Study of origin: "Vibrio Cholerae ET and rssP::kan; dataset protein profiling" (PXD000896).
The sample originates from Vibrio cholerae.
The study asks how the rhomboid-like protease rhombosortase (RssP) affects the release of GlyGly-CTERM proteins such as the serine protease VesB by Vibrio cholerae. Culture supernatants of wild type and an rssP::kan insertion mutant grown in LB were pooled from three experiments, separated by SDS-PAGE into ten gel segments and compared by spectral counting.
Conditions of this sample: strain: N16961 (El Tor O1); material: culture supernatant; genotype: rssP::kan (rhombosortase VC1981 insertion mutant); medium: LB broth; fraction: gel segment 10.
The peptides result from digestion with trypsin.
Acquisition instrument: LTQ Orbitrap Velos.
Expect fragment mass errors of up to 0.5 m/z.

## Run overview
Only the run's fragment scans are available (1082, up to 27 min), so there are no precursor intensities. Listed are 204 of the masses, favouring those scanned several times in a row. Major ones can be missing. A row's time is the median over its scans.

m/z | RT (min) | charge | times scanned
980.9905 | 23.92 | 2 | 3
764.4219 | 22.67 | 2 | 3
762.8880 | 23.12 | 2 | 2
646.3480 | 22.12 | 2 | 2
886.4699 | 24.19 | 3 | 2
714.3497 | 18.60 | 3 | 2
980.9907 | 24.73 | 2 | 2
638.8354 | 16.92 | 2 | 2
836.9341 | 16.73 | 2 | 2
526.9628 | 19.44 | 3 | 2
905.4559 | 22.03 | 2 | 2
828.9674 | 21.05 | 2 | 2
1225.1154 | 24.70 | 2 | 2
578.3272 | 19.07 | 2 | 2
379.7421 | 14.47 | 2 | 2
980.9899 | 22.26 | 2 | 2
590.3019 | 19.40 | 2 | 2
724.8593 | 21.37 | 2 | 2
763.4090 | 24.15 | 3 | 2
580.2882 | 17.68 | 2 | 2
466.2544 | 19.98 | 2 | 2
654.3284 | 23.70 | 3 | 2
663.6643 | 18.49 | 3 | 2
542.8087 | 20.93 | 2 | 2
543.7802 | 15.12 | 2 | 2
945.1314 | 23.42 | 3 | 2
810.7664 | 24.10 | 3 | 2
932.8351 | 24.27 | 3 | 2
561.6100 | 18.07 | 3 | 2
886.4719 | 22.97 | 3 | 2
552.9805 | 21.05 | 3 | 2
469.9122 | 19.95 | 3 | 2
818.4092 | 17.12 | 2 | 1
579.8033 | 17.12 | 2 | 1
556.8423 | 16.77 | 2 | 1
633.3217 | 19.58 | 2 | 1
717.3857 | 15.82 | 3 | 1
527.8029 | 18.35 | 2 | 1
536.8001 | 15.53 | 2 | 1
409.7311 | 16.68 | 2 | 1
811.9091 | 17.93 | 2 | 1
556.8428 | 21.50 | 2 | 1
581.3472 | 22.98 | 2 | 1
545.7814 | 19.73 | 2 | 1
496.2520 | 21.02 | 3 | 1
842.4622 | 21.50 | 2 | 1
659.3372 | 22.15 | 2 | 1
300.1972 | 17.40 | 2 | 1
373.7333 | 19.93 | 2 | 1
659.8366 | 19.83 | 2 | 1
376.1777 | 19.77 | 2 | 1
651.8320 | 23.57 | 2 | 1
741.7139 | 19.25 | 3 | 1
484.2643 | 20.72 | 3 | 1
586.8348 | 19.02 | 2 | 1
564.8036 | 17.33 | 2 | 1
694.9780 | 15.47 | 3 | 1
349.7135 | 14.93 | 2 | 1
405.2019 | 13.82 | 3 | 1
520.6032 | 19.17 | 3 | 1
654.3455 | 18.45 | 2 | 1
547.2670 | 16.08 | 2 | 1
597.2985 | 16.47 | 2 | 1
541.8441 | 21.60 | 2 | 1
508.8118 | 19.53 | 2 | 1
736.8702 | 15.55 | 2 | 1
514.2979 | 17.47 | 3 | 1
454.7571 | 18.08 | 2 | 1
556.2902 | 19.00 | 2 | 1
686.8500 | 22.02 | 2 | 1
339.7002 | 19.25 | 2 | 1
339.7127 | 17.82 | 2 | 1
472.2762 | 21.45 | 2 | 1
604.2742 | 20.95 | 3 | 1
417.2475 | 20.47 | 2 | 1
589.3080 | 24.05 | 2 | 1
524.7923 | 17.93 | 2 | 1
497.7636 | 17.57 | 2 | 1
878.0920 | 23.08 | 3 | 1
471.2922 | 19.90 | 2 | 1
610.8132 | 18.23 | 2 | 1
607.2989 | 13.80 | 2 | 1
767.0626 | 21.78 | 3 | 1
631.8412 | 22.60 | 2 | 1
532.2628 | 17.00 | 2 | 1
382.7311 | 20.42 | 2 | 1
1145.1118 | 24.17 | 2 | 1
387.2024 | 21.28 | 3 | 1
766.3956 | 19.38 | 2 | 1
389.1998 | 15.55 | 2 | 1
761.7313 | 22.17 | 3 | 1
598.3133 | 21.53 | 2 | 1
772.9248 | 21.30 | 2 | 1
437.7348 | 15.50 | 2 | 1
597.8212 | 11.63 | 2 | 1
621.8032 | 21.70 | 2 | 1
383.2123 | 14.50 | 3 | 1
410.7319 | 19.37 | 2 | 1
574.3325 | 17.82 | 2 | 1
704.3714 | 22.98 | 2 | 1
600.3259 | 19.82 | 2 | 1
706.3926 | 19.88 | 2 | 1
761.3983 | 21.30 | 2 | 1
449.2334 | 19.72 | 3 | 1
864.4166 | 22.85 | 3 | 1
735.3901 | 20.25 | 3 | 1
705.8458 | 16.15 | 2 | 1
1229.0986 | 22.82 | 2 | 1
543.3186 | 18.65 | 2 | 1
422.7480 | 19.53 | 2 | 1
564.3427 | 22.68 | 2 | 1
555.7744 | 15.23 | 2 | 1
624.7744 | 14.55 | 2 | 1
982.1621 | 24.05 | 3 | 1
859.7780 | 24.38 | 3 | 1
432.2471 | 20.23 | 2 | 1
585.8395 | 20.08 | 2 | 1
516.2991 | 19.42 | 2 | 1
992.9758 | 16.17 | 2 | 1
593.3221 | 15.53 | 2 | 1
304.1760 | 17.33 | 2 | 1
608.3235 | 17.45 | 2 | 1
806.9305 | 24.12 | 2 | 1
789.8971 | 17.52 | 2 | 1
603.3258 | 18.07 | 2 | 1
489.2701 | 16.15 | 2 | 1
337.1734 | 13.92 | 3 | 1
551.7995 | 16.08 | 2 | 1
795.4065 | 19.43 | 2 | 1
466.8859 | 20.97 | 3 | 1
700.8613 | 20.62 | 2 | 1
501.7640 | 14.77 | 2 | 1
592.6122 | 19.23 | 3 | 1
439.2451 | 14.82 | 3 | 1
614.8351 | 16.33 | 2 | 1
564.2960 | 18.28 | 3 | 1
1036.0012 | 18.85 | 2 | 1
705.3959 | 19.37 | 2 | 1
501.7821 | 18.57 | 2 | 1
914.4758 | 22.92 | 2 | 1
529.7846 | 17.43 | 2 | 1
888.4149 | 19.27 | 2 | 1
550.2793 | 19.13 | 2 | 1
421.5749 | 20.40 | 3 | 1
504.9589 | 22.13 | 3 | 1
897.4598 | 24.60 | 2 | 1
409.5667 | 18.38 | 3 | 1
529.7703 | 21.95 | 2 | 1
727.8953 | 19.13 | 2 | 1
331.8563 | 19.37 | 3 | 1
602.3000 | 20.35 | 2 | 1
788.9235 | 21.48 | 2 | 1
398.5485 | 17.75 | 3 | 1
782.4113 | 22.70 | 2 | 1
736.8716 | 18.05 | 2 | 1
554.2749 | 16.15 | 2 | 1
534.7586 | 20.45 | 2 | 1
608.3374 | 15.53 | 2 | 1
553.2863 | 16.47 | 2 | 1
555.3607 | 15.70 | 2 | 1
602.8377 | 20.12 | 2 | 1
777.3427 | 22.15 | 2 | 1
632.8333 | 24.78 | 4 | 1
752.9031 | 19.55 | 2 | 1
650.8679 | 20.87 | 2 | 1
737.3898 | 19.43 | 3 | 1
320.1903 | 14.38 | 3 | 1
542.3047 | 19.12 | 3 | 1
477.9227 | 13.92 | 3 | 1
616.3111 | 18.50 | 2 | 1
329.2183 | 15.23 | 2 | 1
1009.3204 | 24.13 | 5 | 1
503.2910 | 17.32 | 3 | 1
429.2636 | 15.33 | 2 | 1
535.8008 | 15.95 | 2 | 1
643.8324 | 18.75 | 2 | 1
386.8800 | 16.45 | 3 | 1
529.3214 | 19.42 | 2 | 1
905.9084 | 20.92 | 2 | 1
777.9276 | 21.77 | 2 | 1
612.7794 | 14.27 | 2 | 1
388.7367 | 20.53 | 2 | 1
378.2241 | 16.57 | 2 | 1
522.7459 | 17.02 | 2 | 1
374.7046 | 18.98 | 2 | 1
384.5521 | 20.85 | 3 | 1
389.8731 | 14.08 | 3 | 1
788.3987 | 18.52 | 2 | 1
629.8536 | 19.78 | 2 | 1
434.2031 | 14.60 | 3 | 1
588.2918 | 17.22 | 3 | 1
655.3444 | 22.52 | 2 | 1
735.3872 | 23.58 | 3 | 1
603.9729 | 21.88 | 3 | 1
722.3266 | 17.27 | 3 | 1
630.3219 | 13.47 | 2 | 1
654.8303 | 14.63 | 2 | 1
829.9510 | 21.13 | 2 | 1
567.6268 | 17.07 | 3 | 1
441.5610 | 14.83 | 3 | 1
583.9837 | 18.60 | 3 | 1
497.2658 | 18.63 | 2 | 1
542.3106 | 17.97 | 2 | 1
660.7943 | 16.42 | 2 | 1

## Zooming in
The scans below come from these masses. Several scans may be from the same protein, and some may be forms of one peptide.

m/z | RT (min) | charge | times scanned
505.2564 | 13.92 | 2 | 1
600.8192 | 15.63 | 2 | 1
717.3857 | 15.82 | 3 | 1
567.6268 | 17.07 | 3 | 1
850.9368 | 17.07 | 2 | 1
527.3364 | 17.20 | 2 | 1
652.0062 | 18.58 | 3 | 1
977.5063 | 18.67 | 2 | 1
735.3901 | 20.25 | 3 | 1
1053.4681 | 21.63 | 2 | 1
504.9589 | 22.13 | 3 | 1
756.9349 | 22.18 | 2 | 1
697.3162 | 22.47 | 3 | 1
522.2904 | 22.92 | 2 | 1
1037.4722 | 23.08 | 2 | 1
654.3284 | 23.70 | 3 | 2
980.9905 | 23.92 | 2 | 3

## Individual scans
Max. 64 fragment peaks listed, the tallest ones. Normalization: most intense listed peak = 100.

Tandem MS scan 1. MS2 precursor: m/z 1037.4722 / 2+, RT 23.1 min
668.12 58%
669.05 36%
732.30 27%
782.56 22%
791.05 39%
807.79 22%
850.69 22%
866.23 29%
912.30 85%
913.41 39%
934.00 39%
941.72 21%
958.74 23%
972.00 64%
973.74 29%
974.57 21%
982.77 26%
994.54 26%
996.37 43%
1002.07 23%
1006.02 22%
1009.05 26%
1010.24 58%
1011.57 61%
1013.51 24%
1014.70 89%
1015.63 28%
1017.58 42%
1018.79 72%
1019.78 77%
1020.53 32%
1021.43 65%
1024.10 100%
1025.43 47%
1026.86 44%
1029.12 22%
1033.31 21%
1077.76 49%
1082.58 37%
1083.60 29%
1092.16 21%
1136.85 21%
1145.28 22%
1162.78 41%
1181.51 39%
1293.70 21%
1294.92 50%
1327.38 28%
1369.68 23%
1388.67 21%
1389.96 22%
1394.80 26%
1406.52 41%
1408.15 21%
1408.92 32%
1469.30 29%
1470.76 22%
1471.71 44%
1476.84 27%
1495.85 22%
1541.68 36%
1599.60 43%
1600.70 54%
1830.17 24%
What each peak is:
ion	m/z
y6+	668.12
y8+ +ML	912.30
y9+ +V	1011.57
y10+ +A	1082.58
y14+	1470.76
y15+ +A	1541.68
b13+	1293.70
b14+ +L	1406.52
b12-NH3+	1145.28
b14-H2O+	1388.67
y8+ 13C	913.41
y10+ 13C	1083.60
What it could be:
  SFQIGADSGEAVMLSMGSMR 90%
Protein: Flagellin B (flaB, P0C6C4)

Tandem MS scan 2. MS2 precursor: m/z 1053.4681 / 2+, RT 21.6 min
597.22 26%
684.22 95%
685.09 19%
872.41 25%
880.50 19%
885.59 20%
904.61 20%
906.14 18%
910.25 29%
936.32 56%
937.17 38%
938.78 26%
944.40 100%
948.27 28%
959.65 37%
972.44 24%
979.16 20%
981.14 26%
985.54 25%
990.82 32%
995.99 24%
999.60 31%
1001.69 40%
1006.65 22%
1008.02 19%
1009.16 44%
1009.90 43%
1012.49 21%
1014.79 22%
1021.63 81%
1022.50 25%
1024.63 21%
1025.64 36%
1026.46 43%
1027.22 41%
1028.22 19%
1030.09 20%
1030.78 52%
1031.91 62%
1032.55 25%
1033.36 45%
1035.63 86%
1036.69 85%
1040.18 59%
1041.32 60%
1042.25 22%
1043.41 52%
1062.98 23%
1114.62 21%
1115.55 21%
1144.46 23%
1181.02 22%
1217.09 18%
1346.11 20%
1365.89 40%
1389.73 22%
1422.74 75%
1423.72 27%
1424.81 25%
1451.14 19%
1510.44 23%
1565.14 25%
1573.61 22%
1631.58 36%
Relative to scan 1, this peptide measures about 31.99 Da heavier. Shifted by that mass: scan 1's y8+ to 944.40, y9+ to 1043.41, y10+ to 1114.62, y15+ to 1573.61.
What each peak is:
ion	m/z
y5+	597.22
y6+ +S	684.22
y8+ +M[+15.9949]L	944.40
y9+ +V	1043.41
y10+ +A	1114.62
y15+	1573.61
y17++ +IG	872.41
y18++ +Q	936.32
y19++ +F	1009.90
b14+	1422.74
b12-H2O+	1144.46
y6+ 13C	685.09
b14+ 13C	1423.72
What it could be:
  SFQIGADSGEAVM[+15.9949]LSM[+15.9949]GSMR 55%
  SFQIGADSGEAVM[+15.9949]LSMGSM[+15.9949]R 35%
Positional isomers that this scan does not fully resolve.
Protein: Flagellin B (flaB, P0C6C4)

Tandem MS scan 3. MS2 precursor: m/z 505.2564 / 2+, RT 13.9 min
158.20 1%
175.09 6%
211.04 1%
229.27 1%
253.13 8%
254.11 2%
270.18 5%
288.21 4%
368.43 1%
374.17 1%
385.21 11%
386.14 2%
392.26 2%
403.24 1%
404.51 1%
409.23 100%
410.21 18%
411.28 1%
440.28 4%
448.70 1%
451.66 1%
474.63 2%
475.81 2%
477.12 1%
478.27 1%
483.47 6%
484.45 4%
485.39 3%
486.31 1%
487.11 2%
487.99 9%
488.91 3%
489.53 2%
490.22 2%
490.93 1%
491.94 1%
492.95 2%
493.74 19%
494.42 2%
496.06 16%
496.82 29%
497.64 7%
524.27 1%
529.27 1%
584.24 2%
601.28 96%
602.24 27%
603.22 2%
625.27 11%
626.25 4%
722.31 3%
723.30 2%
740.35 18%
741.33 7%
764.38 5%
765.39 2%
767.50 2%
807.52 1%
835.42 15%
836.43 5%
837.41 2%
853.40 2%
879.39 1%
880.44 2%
What each peak is:
ion	m/z
y1+ +R	175.09
y3+ +YA	409.23
y5+ +TD	625.27
y6+ +D	740.35
b2+ +IR	270.18
b3+ +D	385.21
b5+ +TD	601.28
b6+ +Y	764.38
b7+ +A	835.42
y6-H2O+	722.31
b2-NH3+	253.13
p-H2O++	496.06
b3+ 13C	386.14
y3+ 13C	410.21
b5+ 13C	602.24
y5+ 13C	626.25
y6+ 13C	741.33
b6+ 13C	765.39
b7+ 13C	836.43
What it could be:
  IRDTDYAR 99%
Protein: Flagellin B (flaB, P0C6C4)

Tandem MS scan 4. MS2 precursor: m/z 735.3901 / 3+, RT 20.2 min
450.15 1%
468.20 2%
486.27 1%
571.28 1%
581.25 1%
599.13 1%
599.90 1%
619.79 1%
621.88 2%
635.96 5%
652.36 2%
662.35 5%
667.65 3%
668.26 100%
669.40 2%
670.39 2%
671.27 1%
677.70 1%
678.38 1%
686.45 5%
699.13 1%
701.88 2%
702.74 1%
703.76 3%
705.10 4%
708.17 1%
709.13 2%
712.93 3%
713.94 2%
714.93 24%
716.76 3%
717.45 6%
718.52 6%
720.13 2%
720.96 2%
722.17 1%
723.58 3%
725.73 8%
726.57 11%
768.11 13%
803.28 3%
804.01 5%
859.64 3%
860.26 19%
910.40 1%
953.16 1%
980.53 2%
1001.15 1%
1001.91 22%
What each peak is:
ion	m/z
y13++	686.45
y14++ +Y	768.11
y16++ +IA	860.26
y19++ +PSV	1001.91
y19+++	668.26
What it could be:
  TTPSVIAYTDGETLVGQPAKR 90%
Protein: Chaperone protein DnaK (dnaK, O34241)

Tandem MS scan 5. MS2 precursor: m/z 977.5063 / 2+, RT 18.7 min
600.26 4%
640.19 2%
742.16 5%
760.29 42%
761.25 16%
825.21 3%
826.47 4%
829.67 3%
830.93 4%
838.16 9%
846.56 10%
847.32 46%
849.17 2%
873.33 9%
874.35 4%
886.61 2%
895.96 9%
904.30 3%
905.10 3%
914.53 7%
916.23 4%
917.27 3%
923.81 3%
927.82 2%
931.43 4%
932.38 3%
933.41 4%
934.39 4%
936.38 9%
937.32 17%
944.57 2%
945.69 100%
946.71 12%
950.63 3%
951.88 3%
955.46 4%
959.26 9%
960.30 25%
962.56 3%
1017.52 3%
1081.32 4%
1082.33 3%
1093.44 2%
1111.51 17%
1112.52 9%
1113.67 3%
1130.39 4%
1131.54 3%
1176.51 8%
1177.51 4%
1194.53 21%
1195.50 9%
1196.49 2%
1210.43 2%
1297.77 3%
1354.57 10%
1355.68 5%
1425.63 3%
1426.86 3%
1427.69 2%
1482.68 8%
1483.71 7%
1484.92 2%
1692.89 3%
What each peak is:
ion	m/z
y7+	760.29
y8+ +L	873.33
y10+ +HT	1111.51
y13+ +GSV	1354.57
y14+ +A	1425.63
y15+ +G	1482.68
y17+ +PI	1692.89
y17++	847.32
b6+	600.26
b11+	1081.32
b12+ +L	1194.53
y10-H2O+	1093.44
b7-NH3+	640.19
b9-H2O+	825.21
b12-H2O+	1176.51
y7+ 13C	761.25
y8+ 13C	874.35
b11+ 13C	1082.33
y10+ 13C	1112.52
b12+ 13C	1195.50
y13+ 13C	1355.68
y15+ 13C	1483.71
What it could be:
  M[+15.9949]NPIGAGSVHTLPSNTTLK 99%
Protein: Uncharacterized protein (ERS013201_00457, A0A655V699)

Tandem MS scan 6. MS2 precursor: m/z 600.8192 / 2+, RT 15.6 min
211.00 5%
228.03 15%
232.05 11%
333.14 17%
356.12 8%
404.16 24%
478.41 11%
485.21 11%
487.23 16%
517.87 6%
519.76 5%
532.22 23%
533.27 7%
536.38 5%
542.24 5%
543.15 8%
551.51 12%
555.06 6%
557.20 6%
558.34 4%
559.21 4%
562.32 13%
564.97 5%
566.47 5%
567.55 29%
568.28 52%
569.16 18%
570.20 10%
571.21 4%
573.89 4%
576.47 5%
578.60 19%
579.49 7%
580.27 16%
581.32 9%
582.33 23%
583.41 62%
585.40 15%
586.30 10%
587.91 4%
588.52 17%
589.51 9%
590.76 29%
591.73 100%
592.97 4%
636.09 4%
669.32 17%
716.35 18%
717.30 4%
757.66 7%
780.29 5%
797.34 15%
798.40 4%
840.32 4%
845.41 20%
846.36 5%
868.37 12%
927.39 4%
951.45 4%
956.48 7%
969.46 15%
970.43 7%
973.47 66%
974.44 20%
What each peak is:
ion	m/z
y2+ +GR	232.05
y3+ +T	333.14
y4+ +A	404.16
y5+ +Q	532.22
y7+ +LA	716.35
y8+ +E	845.41
y9+ +Q	973.47
y9++	487.23
y10++ +Q	551.51
b2+ +VQ	228.03
b3+ +Q	356.12
b4+ +E	485.21
b6+ +LA	669.32
b7+ +Q	797.34
b8+ +A	868.37
b9+ +T	969.46
y9-NH3+	956.48
b2-NH3+	211.00
b5-H2O+	580.27
b7-NH3+	780.29
b9-H2O+	951.45
p-H2O++	591.73
y5+ 13C	533.27
y7+ 13C	717.30
b7+ 13C	798.40
y8+ 13C	846.36
b9+ 13C	970.43
y9+ 13C	974.44
What it could be:
  VQQELAQATGR 99%
Protein: ABC transporter substrate-binding protein (FLM02_07500, A0A544H8A8)

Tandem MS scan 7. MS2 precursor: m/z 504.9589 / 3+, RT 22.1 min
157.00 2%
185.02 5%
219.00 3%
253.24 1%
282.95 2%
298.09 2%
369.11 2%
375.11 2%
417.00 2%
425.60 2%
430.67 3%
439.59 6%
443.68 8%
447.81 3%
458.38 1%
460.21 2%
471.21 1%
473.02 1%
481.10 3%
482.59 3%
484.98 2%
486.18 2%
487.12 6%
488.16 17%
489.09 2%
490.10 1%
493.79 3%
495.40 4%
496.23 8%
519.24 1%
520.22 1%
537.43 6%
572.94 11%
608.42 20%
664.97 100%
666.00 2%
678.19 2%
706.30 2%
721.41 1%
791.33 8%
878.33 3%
What each peak is:
ion	m/z
y9++	537.43
y10++ +A	572.94
y11++ +A	608.42
y12++ +L	664.97
b2+ +AL	185.02
b3+ +L	298.09
a2+	157.00
What it could be:
  ALLAALQEIEKEGK 99%
Protein: Uncharacterized protein (ERS013201_00457, A0A655V699)

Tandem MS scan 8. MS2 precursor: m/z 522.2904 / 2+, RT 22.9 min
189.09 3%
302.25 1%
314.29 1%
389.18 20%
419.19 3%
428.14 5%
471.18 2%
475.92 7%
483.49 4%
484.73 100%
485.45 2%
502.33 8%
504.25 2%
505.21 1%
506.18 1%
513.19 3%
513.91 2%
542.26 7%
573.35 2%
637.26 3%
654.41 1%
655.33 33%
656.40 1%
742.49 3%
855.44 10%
What each peak is:
ion	m/z
y2+ +LG	189.09
y3+ +L	302.25
y4+ +S	389.18
y5+ +L	502.33
y6+ +A	573.35
b5+	471.18
b6+ +A	542.26
b7+ +L	655.33
b8+ +S	742.49
b9+ +L	855.44
b7-H2O+	637.26
p-H2O++	513.19
b7+ 13C	656.40
What it could be:
  QSPSAALSLLG 99%
Protein: Flagellin B (flaB, P0C6C4)

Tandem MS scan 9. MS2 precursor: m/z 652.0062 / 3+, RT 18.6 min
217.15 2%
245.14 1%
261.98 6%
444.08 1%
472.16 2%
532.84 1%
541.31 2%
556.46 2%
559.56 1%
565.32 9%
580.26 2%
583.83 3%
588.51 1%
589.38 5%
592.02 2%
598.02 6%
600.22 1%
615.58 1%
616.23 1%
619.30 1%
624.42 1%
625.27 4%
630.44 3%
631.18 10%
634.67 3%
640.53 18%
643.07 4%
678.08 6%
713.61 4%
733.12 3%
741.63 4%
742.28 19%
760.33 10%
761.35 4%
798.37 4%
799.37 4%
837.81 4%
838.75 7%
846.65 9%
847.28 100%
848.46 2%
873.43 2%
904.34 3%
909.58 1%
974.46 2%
What each peak is:
ion	m/z
y7+	760.33
y9+ +TL	974.46
y10++ +H	556.46
y13++ +GSV	678.08
y14++ +A	713.61
y16++ +IG	798.37
y17++ +P	847.28
y17+++	565.32
b2+ +M[+15.9949]N	261.98
b4+ +PI	472.16
b11++	541.31
b12++ +L	598.02
y12-H2O++	640.53
y15++ or y7-H2O+	742.28
y7+ 13C	761.35
What it could be:
  M[+15.9949]NPIGAGSVHTLPSNTTLK 99%
Protein: Uncharacterized protein (ERS013201_00457, A0A655V699)

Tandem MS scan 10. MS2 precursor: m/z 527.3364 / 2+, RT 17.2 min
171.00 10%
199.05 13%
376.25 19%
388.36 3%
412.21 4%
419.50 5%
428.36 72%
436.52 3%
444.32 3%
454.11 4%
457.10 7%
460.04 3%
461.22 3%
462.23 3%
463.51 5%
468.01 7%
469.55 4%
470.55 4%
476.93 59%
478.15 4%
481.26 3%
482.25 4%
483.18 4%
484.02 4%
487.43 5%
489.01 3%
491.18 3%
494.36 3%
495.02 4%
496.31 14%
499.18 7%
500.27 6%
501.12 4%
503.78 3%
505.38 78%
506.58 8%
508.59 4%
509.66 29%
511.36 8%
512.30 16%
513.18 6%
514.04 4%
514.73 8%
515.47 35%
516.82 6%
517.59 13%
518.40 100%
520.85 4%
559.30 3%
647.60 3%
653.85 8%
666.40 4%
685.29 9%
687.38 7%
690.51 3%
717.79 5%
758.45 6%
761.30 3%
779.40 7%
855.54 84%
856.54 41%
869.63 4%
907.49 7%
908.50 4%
What each peak is:
ion	m/z
y3+ +LKK	388.36
y6+ +SVL	687.38
y7+ +A	758.45
y8+ +P	855.54
y8++	428.36
y9++ +P	476.93
b2+ +TP	199.05
b5+ +PAS	454.11
b7+ +VL	666.40
b8+ +L	779.40
b9+ +K	907.49
a2+	171.00
p-H2O++	518.40
y8+ 13C	856.54
b9+ 13C	908.50
What it could be:
  TPPASVLLKK 99%
Protein: Large ribosomal subunit protein uL11 (rplK, Q9KV34)

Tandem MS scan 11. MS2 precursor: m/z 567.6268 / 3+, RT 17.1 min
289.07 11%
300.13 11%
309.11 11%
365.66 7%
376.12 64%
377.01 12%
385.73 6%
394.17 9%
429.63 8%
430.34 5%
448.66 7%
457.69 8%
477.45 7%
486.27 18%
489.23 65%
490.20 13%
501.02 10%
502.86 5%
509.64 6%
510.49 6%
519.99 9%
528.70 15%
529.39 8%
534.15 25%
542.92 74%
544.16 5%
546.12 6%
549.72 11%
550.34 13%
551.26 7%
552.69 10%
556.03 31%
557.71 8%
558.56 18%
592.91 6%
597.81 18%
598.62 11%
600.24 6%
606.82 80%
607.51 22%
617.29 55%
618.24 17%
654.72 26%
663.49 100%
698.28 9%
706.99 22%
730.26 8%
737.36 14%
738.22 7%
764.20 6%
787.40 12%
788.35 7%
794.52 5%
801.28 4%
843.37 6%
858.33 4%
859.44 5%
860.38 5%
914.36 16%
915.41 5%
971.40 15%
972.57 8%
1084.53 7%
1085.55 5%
What each peak is:
ion	m/z
y2+ +NR	289.07
y3+ +S	376.12
y4+ +I	489.23
y5+ +Q	617.29
y5++	309.11
y6+ +L	730.26
y6++	365.66
y7+ +G	787.40
y7++	394.17
y8+ +A	858.33
y8++	429.63
y14++	737.36
y15++ +N	794.52
b8+	843.37
b9+ +A	914.36
b9++	457.69
b10+ +G	971.40
b10++	486.27
b11+ +L	1084.53
b11++	542.92
b12++ +Q	606.82
b13++ +I	663.49
b14++ +S	706.99
y5-NH3+	600.24
b9-H2O++	448.66
b12-H2O++	597.81
b14-NH3++ or b14-H2O++	698.28
y3+ 13C	377.01
y4+ 13C	490.20
y5+ 13C	618.24
y7+ 13C	788.35
b9+ 13C	915.41
b10+ 13C	972.57
b11+ 13C	1085.55
What it could be:
  INSARDDAAGLQISNR 99%
Protein: Flagellin B (flaB, P0C6C4)

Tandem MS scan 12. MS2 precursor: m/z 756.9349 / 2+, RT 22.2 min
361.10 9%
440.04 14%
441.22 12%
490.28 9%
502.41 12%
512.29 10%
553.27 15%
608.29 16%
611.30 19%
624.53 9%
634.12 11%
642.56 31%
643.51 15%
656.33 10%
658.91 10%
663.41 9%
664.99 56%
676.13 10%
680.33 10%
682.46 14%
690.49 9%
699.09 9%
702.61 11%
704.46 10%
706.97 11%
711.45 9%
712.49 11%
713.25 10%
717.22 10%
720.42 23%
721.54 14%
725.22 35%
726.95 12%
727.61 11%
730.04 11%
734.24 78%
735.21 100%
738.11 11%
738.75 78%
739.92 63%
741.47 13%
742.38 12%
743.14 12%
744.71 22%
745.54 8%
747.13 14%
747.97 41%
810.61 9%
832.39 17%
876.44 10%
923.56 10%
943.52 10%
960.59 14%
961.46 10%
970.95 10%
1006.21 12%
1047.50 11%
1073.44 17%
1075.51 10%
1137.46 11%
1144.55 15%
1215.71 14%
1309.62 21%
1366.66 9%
What each peak is:
ion	m/z
y7+	832.39
y8+ +Q	960.59
y9+ +L	1073.44
y10+ +A	1144.55
y11+ +A	1215.71
y11++	608.29
y12++ +L	664.99
b5+	440.04
b6+ +L	553.27
b9+ +QEI	923.56
b12+ +EKE	1309.62
b13+ +G	1366.66
b7-H2O+	663.41
p-H2O++	747.97
y8+ 13C	961.46
What it could be:
  ALLAALQEIEKEGK 99%
Protein: Uncharacterized protein (ERS013201_00457, A0A655V699)

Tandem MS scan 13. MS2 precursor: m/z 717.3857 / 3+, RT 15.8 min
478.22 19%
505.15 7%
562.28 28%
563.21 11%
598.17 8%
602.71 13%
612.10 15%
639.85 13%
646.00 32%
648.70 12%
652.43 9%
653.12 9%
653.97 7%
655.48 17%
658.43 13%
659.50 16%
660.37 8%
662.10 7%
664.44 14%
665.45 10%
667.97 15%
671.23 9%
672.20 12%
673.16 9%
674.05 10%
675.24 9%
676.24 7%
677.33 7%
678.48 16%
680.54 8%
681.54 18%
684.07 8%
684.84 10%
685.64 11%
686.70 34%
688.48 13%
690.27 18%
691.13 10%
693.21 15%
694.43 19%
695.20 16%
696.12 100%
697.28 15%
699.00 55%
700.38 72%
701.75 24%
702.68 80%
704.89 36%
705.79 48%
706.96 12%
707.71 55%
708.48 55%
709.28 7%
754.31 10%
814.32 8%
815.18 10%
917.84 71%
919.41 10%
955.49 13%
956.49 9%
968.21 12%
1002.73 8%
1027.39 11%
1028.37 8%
What each peak is:
ion	m/z
y8+	955.49
y10++ +PA	562.28
y12++ +TA	648.70
y13++ +D	705.79
y17++	917.84
y18++ +T	968.21
y18+++	646.00
b10+	1027.39
b19++	1002.73
y11++ or b12++	598.17
b10+ 13C	1028.37
What it could be:
  SQTPTKPDTAPAPLKVEQNK 99%
Protein: Uncharacterized protein (ERS013201_00457, A0A655V699)

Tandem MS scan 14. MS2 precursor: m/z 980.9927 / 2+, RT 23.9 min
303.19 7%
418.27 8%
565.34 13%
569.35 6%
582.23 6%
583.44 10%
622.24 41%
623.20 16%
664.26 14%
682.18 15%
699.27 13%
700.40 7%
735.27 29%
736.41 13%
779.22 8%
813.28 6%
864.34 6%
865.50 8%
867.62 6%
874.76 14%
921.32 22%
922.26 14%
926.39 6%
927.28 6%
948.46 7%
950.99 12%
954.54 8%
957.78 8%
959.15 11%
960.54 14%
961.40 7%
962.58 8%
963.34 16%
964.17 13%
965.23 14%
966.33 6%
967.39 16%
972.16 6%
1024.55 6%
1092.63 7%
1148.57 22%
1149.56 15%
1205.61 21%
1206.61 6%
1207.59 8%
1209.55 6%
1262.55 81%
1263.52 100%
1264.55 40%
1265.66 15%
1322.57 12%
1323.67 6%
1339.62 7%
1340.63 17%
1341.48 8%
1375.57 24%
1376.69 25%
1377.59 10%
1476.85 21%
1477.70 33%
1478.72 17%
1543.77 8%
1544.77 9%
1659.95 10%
What each peak is:
ion	m/z
y3+ +AGR	303.19
y4+ +D	418.27
y5+ +F	565.34
y6+ +G	622.24
y7+ +I	735.27
y8+ +E	864.34
y9+ +G	921.32
y12+ +GLG	1148.57
y13+ +G	1205.61
y14+ +G	1262.55
y15+ +I	1375.57
y16+ +T	1476.85
y19++ +GDV	874.76
b7+	699.27
b9+ +GG	813.28
b15+	1339.62
b17+ +GF	1543.77
b6-NH3+	569.35
b7-NH3+	682.18
b14-NH3+	1209.55
b15-NH3+	1322.57
p-H2O++	972.16
y6+ 13C	623.20
b7+ 13C	700.40
y7+ 13C	736.41
y9+ 13C	922.26
y12+ 13C	1149.56
y13+ 13C	1206.61
b15-NH3+ 13C	1323.67
y15+ 13C	1376.69
What it could be:
  VNGDVTIGGGLGGEIGFDAGR 99%
Protein: Flagellin B (flaB, P0C6C4)

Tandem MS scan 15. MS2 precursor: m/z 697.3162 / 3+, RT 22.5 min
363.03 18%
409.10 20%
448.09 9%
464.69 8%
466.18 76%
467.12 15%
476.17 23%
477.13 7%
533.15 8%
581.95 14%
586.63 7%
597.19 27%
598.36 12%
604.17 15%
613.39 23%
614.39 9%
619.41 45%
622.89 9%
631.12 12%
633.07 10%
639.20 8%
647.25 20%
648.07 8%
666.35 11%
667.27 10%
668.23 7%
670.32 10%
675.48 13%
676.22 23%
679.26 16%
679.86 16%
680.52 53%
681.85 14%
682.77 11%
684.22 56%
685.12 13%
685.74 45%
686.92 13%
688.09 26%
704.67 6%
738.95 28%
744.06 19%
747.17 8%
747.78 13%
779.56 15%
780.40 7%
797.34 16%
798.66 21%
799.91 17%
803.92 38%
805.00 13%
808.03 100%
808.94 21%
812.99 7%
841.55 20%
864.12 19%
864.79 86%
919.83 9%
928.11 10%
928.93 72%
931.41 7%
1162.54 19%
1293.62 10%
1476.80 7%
What each peak is:
ion	m/z
y3+ +SM[+15.9949]R	409.10
y4+ +G	466.18
y5+ +M	597.19
y6+ +S	684.22
y7+ +L	797.34
y8++ +M	464.69
y14++	744.06
y15++ +A	779.56
y16++ +G	808.03
y17++ +I	864.79
b3+ +SFQ	363.03
b4+ +I	476.17
b5+ +G	533.15
b6+ +A	604.17
b12+	1162.54
b12++	581.95
b13+ +M	1293.62
b13++	647.25
b15++ +LS	747.78
b16++ +M	812.99
b17++ +G	841.55
b16-H2O++	803.92
y4+ 13C	467.12
b4+ 13C	477.13
y5+ 13C	598.36
y6+ 13C	685.12
What it could be:
  SFQIGADSGEAVMLSMGSM[+15.9949]R 99%
Protein: Flagellin B (flaB, P0C6C4)

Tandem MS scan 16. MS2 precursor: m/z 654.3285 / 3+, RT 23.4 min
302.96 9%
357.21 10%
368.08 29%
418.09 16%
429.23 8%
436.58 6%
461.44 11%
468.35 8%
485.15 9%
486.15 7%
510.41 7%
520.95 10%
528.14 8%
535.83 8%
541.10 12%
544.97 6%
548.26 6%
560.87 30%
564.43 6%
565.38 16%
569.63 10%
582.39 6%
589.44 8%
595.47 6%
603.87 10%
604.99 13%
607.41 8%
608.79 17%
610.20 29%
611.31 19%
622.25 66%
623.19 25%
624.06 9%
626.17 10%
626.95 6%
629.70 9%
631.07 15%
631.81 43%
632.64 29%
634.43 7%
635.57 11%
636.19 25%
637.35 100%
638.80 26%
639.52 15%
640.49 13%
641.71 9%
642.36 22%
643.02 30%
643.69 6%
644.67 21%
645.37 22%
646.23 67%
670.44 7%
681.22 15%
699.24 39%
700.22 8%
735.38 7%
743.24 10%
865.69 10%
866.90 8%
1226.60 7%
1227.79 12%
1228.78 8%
The same neutral mass as scan 14, in a different charge state. The peaks in common include scan 14's y3+, y4+, y5+, y6+ and y7+.
What each peak is:
ion	m/z
y3+ +AGR	302.96
y4+ +D	418.09
y5+ +F	565.38
y6+ +G	622.25
y7+ +I	735.38
y9++ +GE	461.44
y14++	631.81
b5+	485.15
b12++	520.95
b14+ +GE	1226.60
b15++ +I	670.44
y5-NH3+	548.26
b7-H2O+	681.22
b4-H2O+ or y7++	368.08
b7+ or b16++	699.24
b19++ or y19-H2O++	865.69
y6+ 13C	623.19
What it could be:
  VNGDVTIGGGLGGEIGFDAGR 90%
Protein: Flagellin B (flaB, P0C6C4)

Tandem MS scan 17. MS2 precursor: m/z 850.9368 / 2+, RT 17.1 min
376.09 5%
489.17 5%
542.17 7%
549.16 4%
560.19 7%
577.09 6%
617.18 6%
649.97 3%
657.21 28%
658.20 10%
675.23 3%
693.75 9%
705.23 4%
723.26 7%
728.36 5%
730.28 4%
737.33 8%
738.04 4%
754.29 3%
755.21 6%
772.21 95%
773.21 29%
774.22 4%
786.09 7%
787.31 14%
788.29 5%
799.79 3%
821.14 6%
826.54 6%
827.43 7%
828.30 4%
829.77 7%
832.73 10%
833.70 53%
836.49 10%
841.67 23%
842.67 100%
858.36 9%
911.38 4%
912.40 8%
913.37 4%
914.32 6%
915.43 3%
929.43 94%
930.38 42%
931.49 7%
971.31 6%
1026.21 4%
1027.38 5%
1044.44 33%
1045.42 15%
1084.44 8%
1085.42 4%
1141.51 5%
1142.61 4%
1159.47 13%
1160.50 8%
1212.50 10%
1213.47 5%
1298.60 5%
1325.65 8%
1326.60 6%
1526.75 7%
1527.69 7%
Same neutral mass as scan 11, at another charge and at about the same time. Recurring here: that scan's b11+, y3+, y4+, y5+, y6+, y7+, y8+ and y14++.
What each peak is:
ion	m/z
y3+ +SNR	376.09
y4+ +I	489.17
y5+ +Q	617.18
y6+ +L	730.28
y7+ +G	787.31
y8+ +A	858.36
y9+ +A	929.43
y10+ +D	1044.44
y11+ +D	1159.47
y13++ +AR	693.75
y14++ +S	737.33
b5+	542.17
b6+ +D	657.21
b7+ +D	772.21
b9+ +AA	914.32
b10+ +G	971.31
b11+ +L	1084.44
b12+ +Q	1212.50
b13+ +I	1325.65
b15+ +SN	1526.75
y9-H2O+	911.38
y9-NH3+	912.40
y10-NH3+	1027.38
y11-H2O+	1141.51
y12-NH3+	1298.60
b7-H2O+	754.29
b7-NH3+	755.21
p-H2O++	841.67
p-NH3++	842.67
b6+ 13C	658.20
b7+ 13C	773.21
y7+ 13C	788.29
y9-NH3+ 13C	913.37
b9+ 13C	915.43
y9+ 13C	930.38
y10+ 13C	1045.42
b11+ 13C	1085.42
y11-H2O+ 13C	1142.61
y11+ 13C	1160.50
b12+ 13C	1213.47
b13+ 13C	1326.60
b15+ 13C	1527.69
What it could be:
  INSARDDAAGLQISNR 99%
Protein: Flagellin B (flaB, P0C6C4)

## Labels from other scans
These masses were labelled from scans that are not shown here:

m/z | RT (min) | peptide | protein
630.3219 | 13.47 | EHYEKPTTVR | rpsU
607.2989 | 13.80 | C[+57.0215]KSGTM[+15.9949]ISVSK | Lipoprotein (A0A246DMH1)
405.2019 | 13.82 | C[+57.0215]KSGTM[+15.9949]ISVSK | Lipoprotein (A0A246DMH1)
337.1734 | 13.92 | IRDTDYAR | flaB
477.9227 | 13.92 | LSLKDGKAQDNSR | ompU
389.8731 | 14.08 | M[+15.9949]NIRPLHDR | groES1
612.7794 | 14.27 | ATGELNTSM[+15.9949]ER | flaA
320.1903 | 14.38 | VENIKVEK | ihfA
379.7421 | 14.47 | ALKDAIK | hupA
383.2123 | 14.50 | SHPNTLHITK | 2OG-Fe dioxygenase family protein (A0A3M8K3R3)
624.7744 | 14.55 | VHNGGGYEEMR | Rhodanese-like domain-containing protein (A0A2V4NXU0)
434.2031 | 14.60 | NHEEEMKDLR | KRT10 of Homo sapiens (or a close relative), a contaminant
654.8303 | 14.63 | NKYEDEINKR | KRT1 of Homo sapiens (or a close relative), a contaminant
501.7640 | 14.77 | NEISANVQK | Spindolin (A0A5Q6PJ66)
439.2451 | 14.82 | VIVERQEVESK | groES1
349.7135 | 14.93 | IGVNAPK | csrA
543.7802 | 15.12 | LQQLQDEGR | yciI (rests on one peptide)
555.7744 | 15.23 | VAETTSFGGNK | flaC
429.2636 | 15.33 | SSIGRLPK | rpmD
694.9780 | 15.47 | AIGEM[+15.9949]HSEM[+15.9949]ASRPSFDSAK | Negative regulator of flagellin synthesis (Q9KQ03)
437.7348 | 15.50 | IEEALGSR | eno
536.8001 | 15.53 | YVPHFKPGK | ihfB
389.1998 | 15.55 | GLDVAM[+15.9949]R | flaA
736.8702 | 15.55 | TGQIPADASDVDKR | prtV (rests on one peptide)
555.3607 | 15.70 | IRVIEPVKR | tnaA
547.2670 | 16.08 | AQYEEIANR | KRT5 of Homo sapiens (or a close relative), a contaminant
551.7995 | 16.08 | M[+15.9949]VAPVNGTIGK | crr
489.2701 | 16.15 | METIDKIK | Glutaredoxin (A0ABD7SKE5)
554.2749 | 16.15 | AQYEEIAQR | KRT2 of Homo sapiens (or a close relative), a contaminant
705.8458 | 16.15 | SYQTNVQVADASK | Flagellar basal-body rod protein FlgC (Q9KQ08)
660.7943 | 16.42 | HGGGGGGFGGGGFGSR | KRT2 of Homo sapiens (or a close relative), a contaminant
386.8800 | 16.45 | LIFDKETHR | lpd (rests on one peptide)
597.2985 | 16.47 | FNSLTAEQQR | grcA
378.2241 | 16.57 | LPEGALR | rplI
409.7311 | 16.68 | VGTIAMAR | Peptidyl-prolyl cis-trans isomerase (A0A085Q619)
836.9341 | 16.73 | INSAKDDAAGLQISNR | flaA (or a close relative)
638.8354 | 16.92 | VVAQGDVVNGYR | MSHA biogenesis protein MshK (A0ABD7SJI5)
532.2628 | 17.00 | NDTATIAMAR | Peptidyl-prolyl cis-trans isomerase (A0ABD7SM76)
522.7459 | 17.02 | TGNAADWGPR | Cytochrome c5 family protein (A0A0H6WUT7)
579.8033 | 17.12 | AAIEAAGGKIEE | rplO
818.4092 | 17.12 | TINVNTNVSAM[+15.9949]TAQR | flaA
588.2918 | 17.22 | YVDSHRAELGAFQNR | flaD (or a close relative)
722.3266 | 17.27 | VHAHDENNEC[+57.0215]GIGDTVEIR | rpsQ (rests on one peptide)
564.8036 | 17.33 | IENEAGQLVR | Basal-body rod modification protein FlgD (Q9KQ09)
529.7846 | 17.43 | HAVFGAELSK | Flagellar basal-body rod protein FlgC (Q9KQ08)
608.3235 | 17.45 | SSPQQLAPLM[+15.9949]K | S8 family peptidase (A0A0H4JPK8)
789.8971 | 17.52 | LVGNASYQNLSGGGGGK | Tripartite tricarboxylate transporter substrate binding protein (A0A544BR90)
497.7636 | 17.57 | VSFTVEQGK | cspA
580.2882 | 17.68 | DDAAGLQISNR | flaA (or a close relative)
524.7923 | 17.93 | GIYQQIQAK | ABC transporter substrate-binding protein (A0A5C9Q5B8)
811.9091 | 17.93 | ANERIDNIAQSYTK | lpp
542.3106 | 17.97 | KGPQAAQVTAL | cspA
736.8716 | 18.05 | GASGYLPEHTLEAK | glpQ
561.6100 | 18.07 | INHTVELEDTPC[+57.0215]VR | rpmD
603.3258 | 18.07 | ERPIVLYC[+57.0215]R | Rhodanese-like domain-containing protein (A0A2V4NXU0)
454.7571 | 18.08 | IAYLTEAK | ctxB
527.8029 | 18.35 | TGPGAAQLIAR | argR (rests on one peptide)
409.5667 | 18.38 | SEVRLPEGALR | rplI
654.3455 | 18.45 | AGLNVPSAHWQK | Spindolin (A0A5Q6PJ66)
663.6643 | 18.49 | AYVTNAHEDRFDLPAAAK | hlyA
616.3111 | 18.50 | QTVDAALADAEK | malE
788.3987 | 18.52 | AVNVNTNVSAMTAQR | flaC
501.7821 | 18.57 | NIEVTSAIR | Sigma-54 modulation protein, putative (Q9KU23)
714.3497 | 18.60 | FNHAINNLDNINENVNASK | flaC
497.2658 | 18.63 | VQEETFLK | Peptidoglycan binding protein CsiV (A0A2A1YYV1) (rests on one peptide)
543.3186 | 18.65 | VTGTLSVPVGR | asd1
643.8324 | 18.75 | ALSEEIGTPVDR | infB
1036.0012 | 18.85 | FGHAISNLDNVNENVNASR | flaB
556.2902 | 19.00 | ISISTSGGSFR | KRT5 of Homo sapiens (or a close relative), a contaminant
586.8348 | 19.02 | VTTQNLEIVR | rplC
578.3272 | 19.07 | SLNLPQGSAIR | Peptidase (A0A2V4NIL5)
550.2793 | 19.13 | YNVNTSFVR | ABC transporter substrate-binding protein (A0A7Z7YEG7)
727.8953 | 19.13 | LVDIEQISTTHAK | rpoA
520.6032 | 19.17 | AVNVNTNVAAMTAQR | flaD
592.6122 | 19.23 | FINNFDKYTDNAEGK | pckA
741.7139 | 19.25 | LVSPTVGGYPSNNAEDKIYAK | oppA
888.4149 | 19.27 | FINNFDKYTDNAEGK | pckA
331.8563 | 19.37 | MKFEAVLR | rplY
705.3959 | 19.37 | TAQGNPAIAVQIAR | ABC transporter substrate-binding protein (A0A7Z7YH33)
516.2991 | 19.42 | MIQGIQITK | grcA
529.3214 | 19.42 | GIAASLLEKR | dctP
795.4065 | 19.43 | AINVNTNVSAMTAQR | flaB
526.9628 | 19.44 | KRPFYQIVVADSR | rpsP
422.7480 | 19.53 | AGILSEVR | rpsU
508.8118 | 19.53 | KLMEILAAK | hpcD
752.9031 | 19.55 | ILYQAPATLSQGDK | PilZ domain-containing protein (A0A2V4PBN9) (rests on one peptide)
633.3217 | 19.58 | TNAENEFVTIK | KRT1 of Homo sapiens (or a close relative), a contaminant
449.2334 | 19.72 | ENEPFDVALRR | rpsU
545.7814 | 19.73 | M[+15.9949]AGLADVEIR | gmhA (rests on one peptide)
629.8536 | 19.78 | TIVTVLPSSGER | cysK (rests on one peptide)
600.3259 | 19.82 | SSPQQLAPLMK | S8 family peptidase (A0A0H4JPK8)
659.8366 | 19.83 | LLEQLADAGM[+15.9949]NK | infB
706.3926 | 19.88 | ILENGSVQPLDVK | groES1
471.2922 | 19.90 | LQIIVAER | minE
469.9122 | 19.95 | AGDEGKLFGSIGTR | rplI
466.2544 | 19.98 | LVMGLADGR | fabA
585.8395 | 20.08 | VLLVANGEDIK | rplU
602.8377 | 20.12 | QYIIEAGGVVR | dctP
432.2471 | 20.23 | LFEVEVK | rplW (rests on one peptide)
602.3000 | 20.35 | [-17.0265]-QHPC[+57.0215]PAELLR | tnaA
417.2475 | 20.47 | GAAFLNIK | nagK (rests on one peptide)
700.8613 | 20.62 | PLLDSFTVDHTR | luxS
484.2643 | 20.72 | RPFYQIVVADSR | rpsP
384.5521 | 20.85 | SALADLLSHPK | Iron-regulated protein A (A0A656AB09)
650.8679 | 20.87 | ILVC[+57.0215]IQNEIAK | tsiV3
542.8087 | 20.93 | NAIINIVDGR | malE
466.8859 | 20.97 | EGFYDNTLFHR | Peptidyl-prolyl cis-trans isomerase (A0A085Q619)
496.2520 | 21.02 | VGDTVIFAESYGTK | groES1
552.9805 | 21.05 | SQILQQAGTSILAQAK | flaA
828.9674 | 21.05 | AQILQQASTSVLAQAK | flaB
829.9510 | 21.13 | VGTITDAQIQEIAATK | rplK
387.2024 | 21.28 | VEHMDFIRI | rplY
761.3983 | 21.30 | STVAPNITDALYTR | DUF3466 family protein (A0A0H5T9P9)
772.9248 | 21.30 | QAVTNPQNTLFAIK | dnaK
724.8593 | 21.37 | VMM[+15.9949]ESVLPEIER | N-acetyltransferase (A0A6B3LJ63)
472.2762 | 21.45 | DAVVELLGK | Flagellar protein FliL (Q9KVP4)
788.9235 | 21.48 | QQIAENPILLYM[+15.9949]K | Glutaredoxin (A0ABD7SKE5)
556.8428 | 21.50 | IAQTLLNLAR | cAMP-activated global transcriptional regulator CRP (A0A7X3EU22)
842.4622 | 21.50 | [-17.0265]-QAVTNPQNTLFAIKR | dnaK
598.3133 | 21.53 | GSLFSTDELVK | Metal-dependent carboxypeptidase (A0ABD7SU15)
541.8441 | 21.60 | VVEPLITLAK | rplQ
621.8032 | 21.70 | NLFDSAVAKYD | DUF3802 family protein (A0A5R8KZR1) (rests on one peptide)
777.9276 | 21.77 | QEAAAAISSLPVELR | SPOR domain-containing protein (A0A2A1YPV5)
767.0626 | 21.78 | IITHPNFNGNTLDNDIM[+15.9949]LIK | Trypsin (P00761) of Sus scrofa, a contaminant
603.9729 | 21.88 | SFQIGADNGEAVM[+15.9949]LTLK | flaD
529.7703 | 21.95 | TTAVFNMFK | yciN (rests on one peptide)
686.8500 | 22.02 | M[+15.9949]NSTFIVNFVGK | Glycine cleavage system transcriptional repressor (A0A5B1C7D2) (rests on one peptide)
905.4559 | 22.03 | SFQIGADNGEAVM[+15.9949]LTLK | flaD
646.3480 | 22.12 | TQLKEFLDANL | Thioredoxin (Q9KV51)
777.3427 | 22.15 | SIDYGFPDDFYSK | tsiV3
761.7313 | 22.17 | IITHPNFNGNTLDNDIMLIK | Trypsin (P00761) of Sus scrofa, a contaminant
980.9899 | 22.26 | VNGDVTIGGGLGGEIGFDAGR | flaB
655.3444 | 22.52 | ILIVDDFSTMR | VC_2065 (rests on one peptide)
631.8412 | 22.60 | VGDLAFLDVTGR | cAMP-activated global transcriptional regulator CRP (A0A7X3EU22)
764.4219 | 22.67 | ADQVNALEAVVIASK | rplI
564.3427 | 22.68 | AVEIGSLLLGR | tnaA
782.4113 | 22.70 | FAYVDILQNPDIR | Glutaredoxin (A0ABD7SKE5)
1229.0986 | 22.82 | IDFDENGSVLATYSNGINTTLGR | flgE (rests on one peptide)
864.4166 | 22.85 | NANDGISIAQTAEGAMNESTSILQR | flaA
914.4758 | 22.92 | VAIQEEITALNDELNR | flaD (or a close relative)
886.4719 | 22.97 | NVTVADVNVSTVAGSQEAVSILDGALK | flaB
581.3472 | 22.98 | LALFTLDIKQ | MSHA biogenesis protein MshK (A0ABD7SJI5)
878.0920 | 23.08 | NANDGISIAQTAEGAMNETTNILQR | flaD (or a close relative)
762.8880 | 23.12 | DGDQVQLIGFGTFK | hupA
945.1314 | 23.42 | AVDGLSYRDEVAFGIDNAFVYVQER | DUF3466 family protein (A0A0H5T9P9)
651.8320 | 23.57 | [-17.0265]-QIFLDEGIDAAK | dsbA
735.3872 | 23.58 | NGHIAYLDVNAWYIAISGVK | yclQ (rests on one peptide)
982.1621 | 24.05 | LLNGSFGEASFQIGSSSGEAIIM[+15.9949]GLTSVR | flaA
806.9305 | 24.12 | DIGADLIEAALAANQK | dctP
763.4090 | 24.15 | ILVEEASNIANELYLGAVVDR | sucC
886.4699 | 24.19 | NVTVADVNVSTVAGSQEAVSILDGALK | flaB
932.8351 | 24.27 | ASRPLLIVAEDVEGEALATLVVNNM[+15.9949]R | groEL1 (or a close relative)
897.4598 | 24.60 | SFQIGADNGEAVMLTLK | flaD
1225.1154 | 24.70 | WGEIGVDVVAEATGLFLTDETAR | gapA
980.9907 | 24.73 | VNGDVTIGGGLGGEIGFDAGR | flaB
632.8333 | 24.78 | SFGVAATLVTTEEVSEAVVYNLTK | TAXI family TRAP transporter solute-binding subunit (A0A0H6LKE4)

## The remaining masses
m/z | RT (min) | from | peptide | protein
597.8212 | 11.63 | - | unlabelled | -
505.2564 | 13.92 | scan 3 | IRDTDYAR | flaB
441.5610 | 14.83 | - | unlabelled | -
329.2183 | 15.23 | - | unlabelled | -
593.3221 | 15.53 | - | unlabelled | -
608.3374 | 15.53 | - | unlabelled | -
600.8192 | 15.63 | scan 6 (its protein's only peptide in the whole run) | VQQELAQATGR | ABC transporter substrate-binding protein (A0A544H8A8) (rests on one peptide)
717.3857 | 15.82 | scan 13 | SQTPTKPDTAPAPLKVEQNK | Uncharacterized protein (A0A655V699)
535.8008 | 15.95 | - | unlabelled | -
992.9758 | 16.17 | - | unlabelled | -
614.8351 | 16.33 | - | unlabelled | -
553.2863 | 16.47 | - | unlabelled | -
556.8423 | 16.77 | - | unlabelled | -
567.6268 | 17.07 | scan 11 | INSARDDAAGLQISNR | flaB
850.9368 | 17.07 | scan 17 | INSARDDAAGLQISNR | flaB
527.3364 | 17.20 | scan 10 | TPPASVLLKK | rplK
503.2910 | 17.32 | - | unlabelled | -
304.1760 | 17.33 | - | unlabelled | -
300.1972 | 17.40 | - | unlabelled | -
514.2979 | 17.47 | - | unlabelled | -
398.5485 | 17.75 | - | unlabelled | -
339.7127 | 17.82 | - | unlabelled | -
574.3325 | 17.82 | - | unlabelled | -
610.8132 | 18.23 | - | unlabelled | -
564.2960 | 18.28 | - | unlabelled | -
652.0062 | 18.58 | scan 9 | M[+15.9949]NPIGAGSVHTLPSNTTLK | Uncharacterized protein (A0A655V699)
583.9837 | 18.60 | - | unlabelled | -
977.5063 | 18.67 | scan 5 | M[+15.9949]NPIGAGSVHTLPSNTTLK | Uncharacterized protein (A0A655V699)
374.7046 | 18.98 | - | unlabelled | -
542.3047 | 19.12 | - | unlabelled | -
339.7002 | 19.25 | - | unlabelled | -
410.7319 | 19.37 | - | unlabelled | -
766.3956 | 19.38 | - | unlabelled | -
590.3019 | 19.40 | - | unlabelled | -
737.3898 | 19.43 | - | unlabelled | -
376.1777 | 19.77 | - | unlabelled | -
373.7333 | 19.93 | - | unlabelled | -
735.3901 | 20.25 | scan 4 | TTPSVIAYTDGETLVGQPAKR | dnaK
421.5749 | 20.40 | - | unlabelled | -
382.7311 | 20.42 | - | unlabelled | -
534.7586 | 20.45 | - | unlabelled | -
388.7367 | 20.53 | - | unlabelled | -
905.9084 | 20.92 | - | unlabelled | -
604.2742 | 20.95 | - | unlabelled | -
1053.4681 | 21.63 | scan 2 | SFQIGADSGEAVM[+15.9949]LSM[+15.9949]GSMR (site uncertain) | flaB
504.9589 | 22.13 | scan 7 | ALLAALQEIEKEGK | Uncharacterized protein (A0A655V699)
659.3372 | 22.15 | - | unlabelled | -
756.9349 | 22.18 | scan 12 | ALLAALQEIEKEGK | Uncharacterized protein (A0A655V699)
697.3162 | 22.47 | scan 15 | SFQIGADSGEAVMLSMGSM[+15.9949]R | flaB
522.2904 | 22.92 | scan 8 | QSPSAALSLLG | flaB
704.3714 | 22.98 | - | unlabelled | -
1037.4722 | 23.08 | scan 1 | SFQIGADSGEAVMLSMGSMR | flaB
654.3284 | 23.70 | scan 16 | VNGDVTIGGGLGGEIGFDAGR | flaB
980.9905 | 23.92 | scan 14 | VNGDVTIGGGLGGEIGFDAGR | flaB
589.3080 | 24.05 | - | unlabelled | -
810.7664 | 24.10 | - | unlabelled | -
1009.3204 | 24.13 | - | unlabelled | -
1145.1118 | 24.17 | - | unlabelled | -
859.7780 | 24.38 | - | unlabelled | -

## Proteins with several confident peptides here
- Scans 1, 2, 3, 8, 11, 14, 15, 16 and 17: 5 peptides of Flagellin B (flaB, P0C6C4). These scans cover residues 38-53, 146-165, 251-271, 335-342 and 366-376 of its 376 residues.
- Scans 5, 7, 9, 12 and 13: 3 peptides of Uncharacterized protein (ERS013201_00457, A0A655V699). These scans cover residues 1-39 and 48-61 of its 118 residues.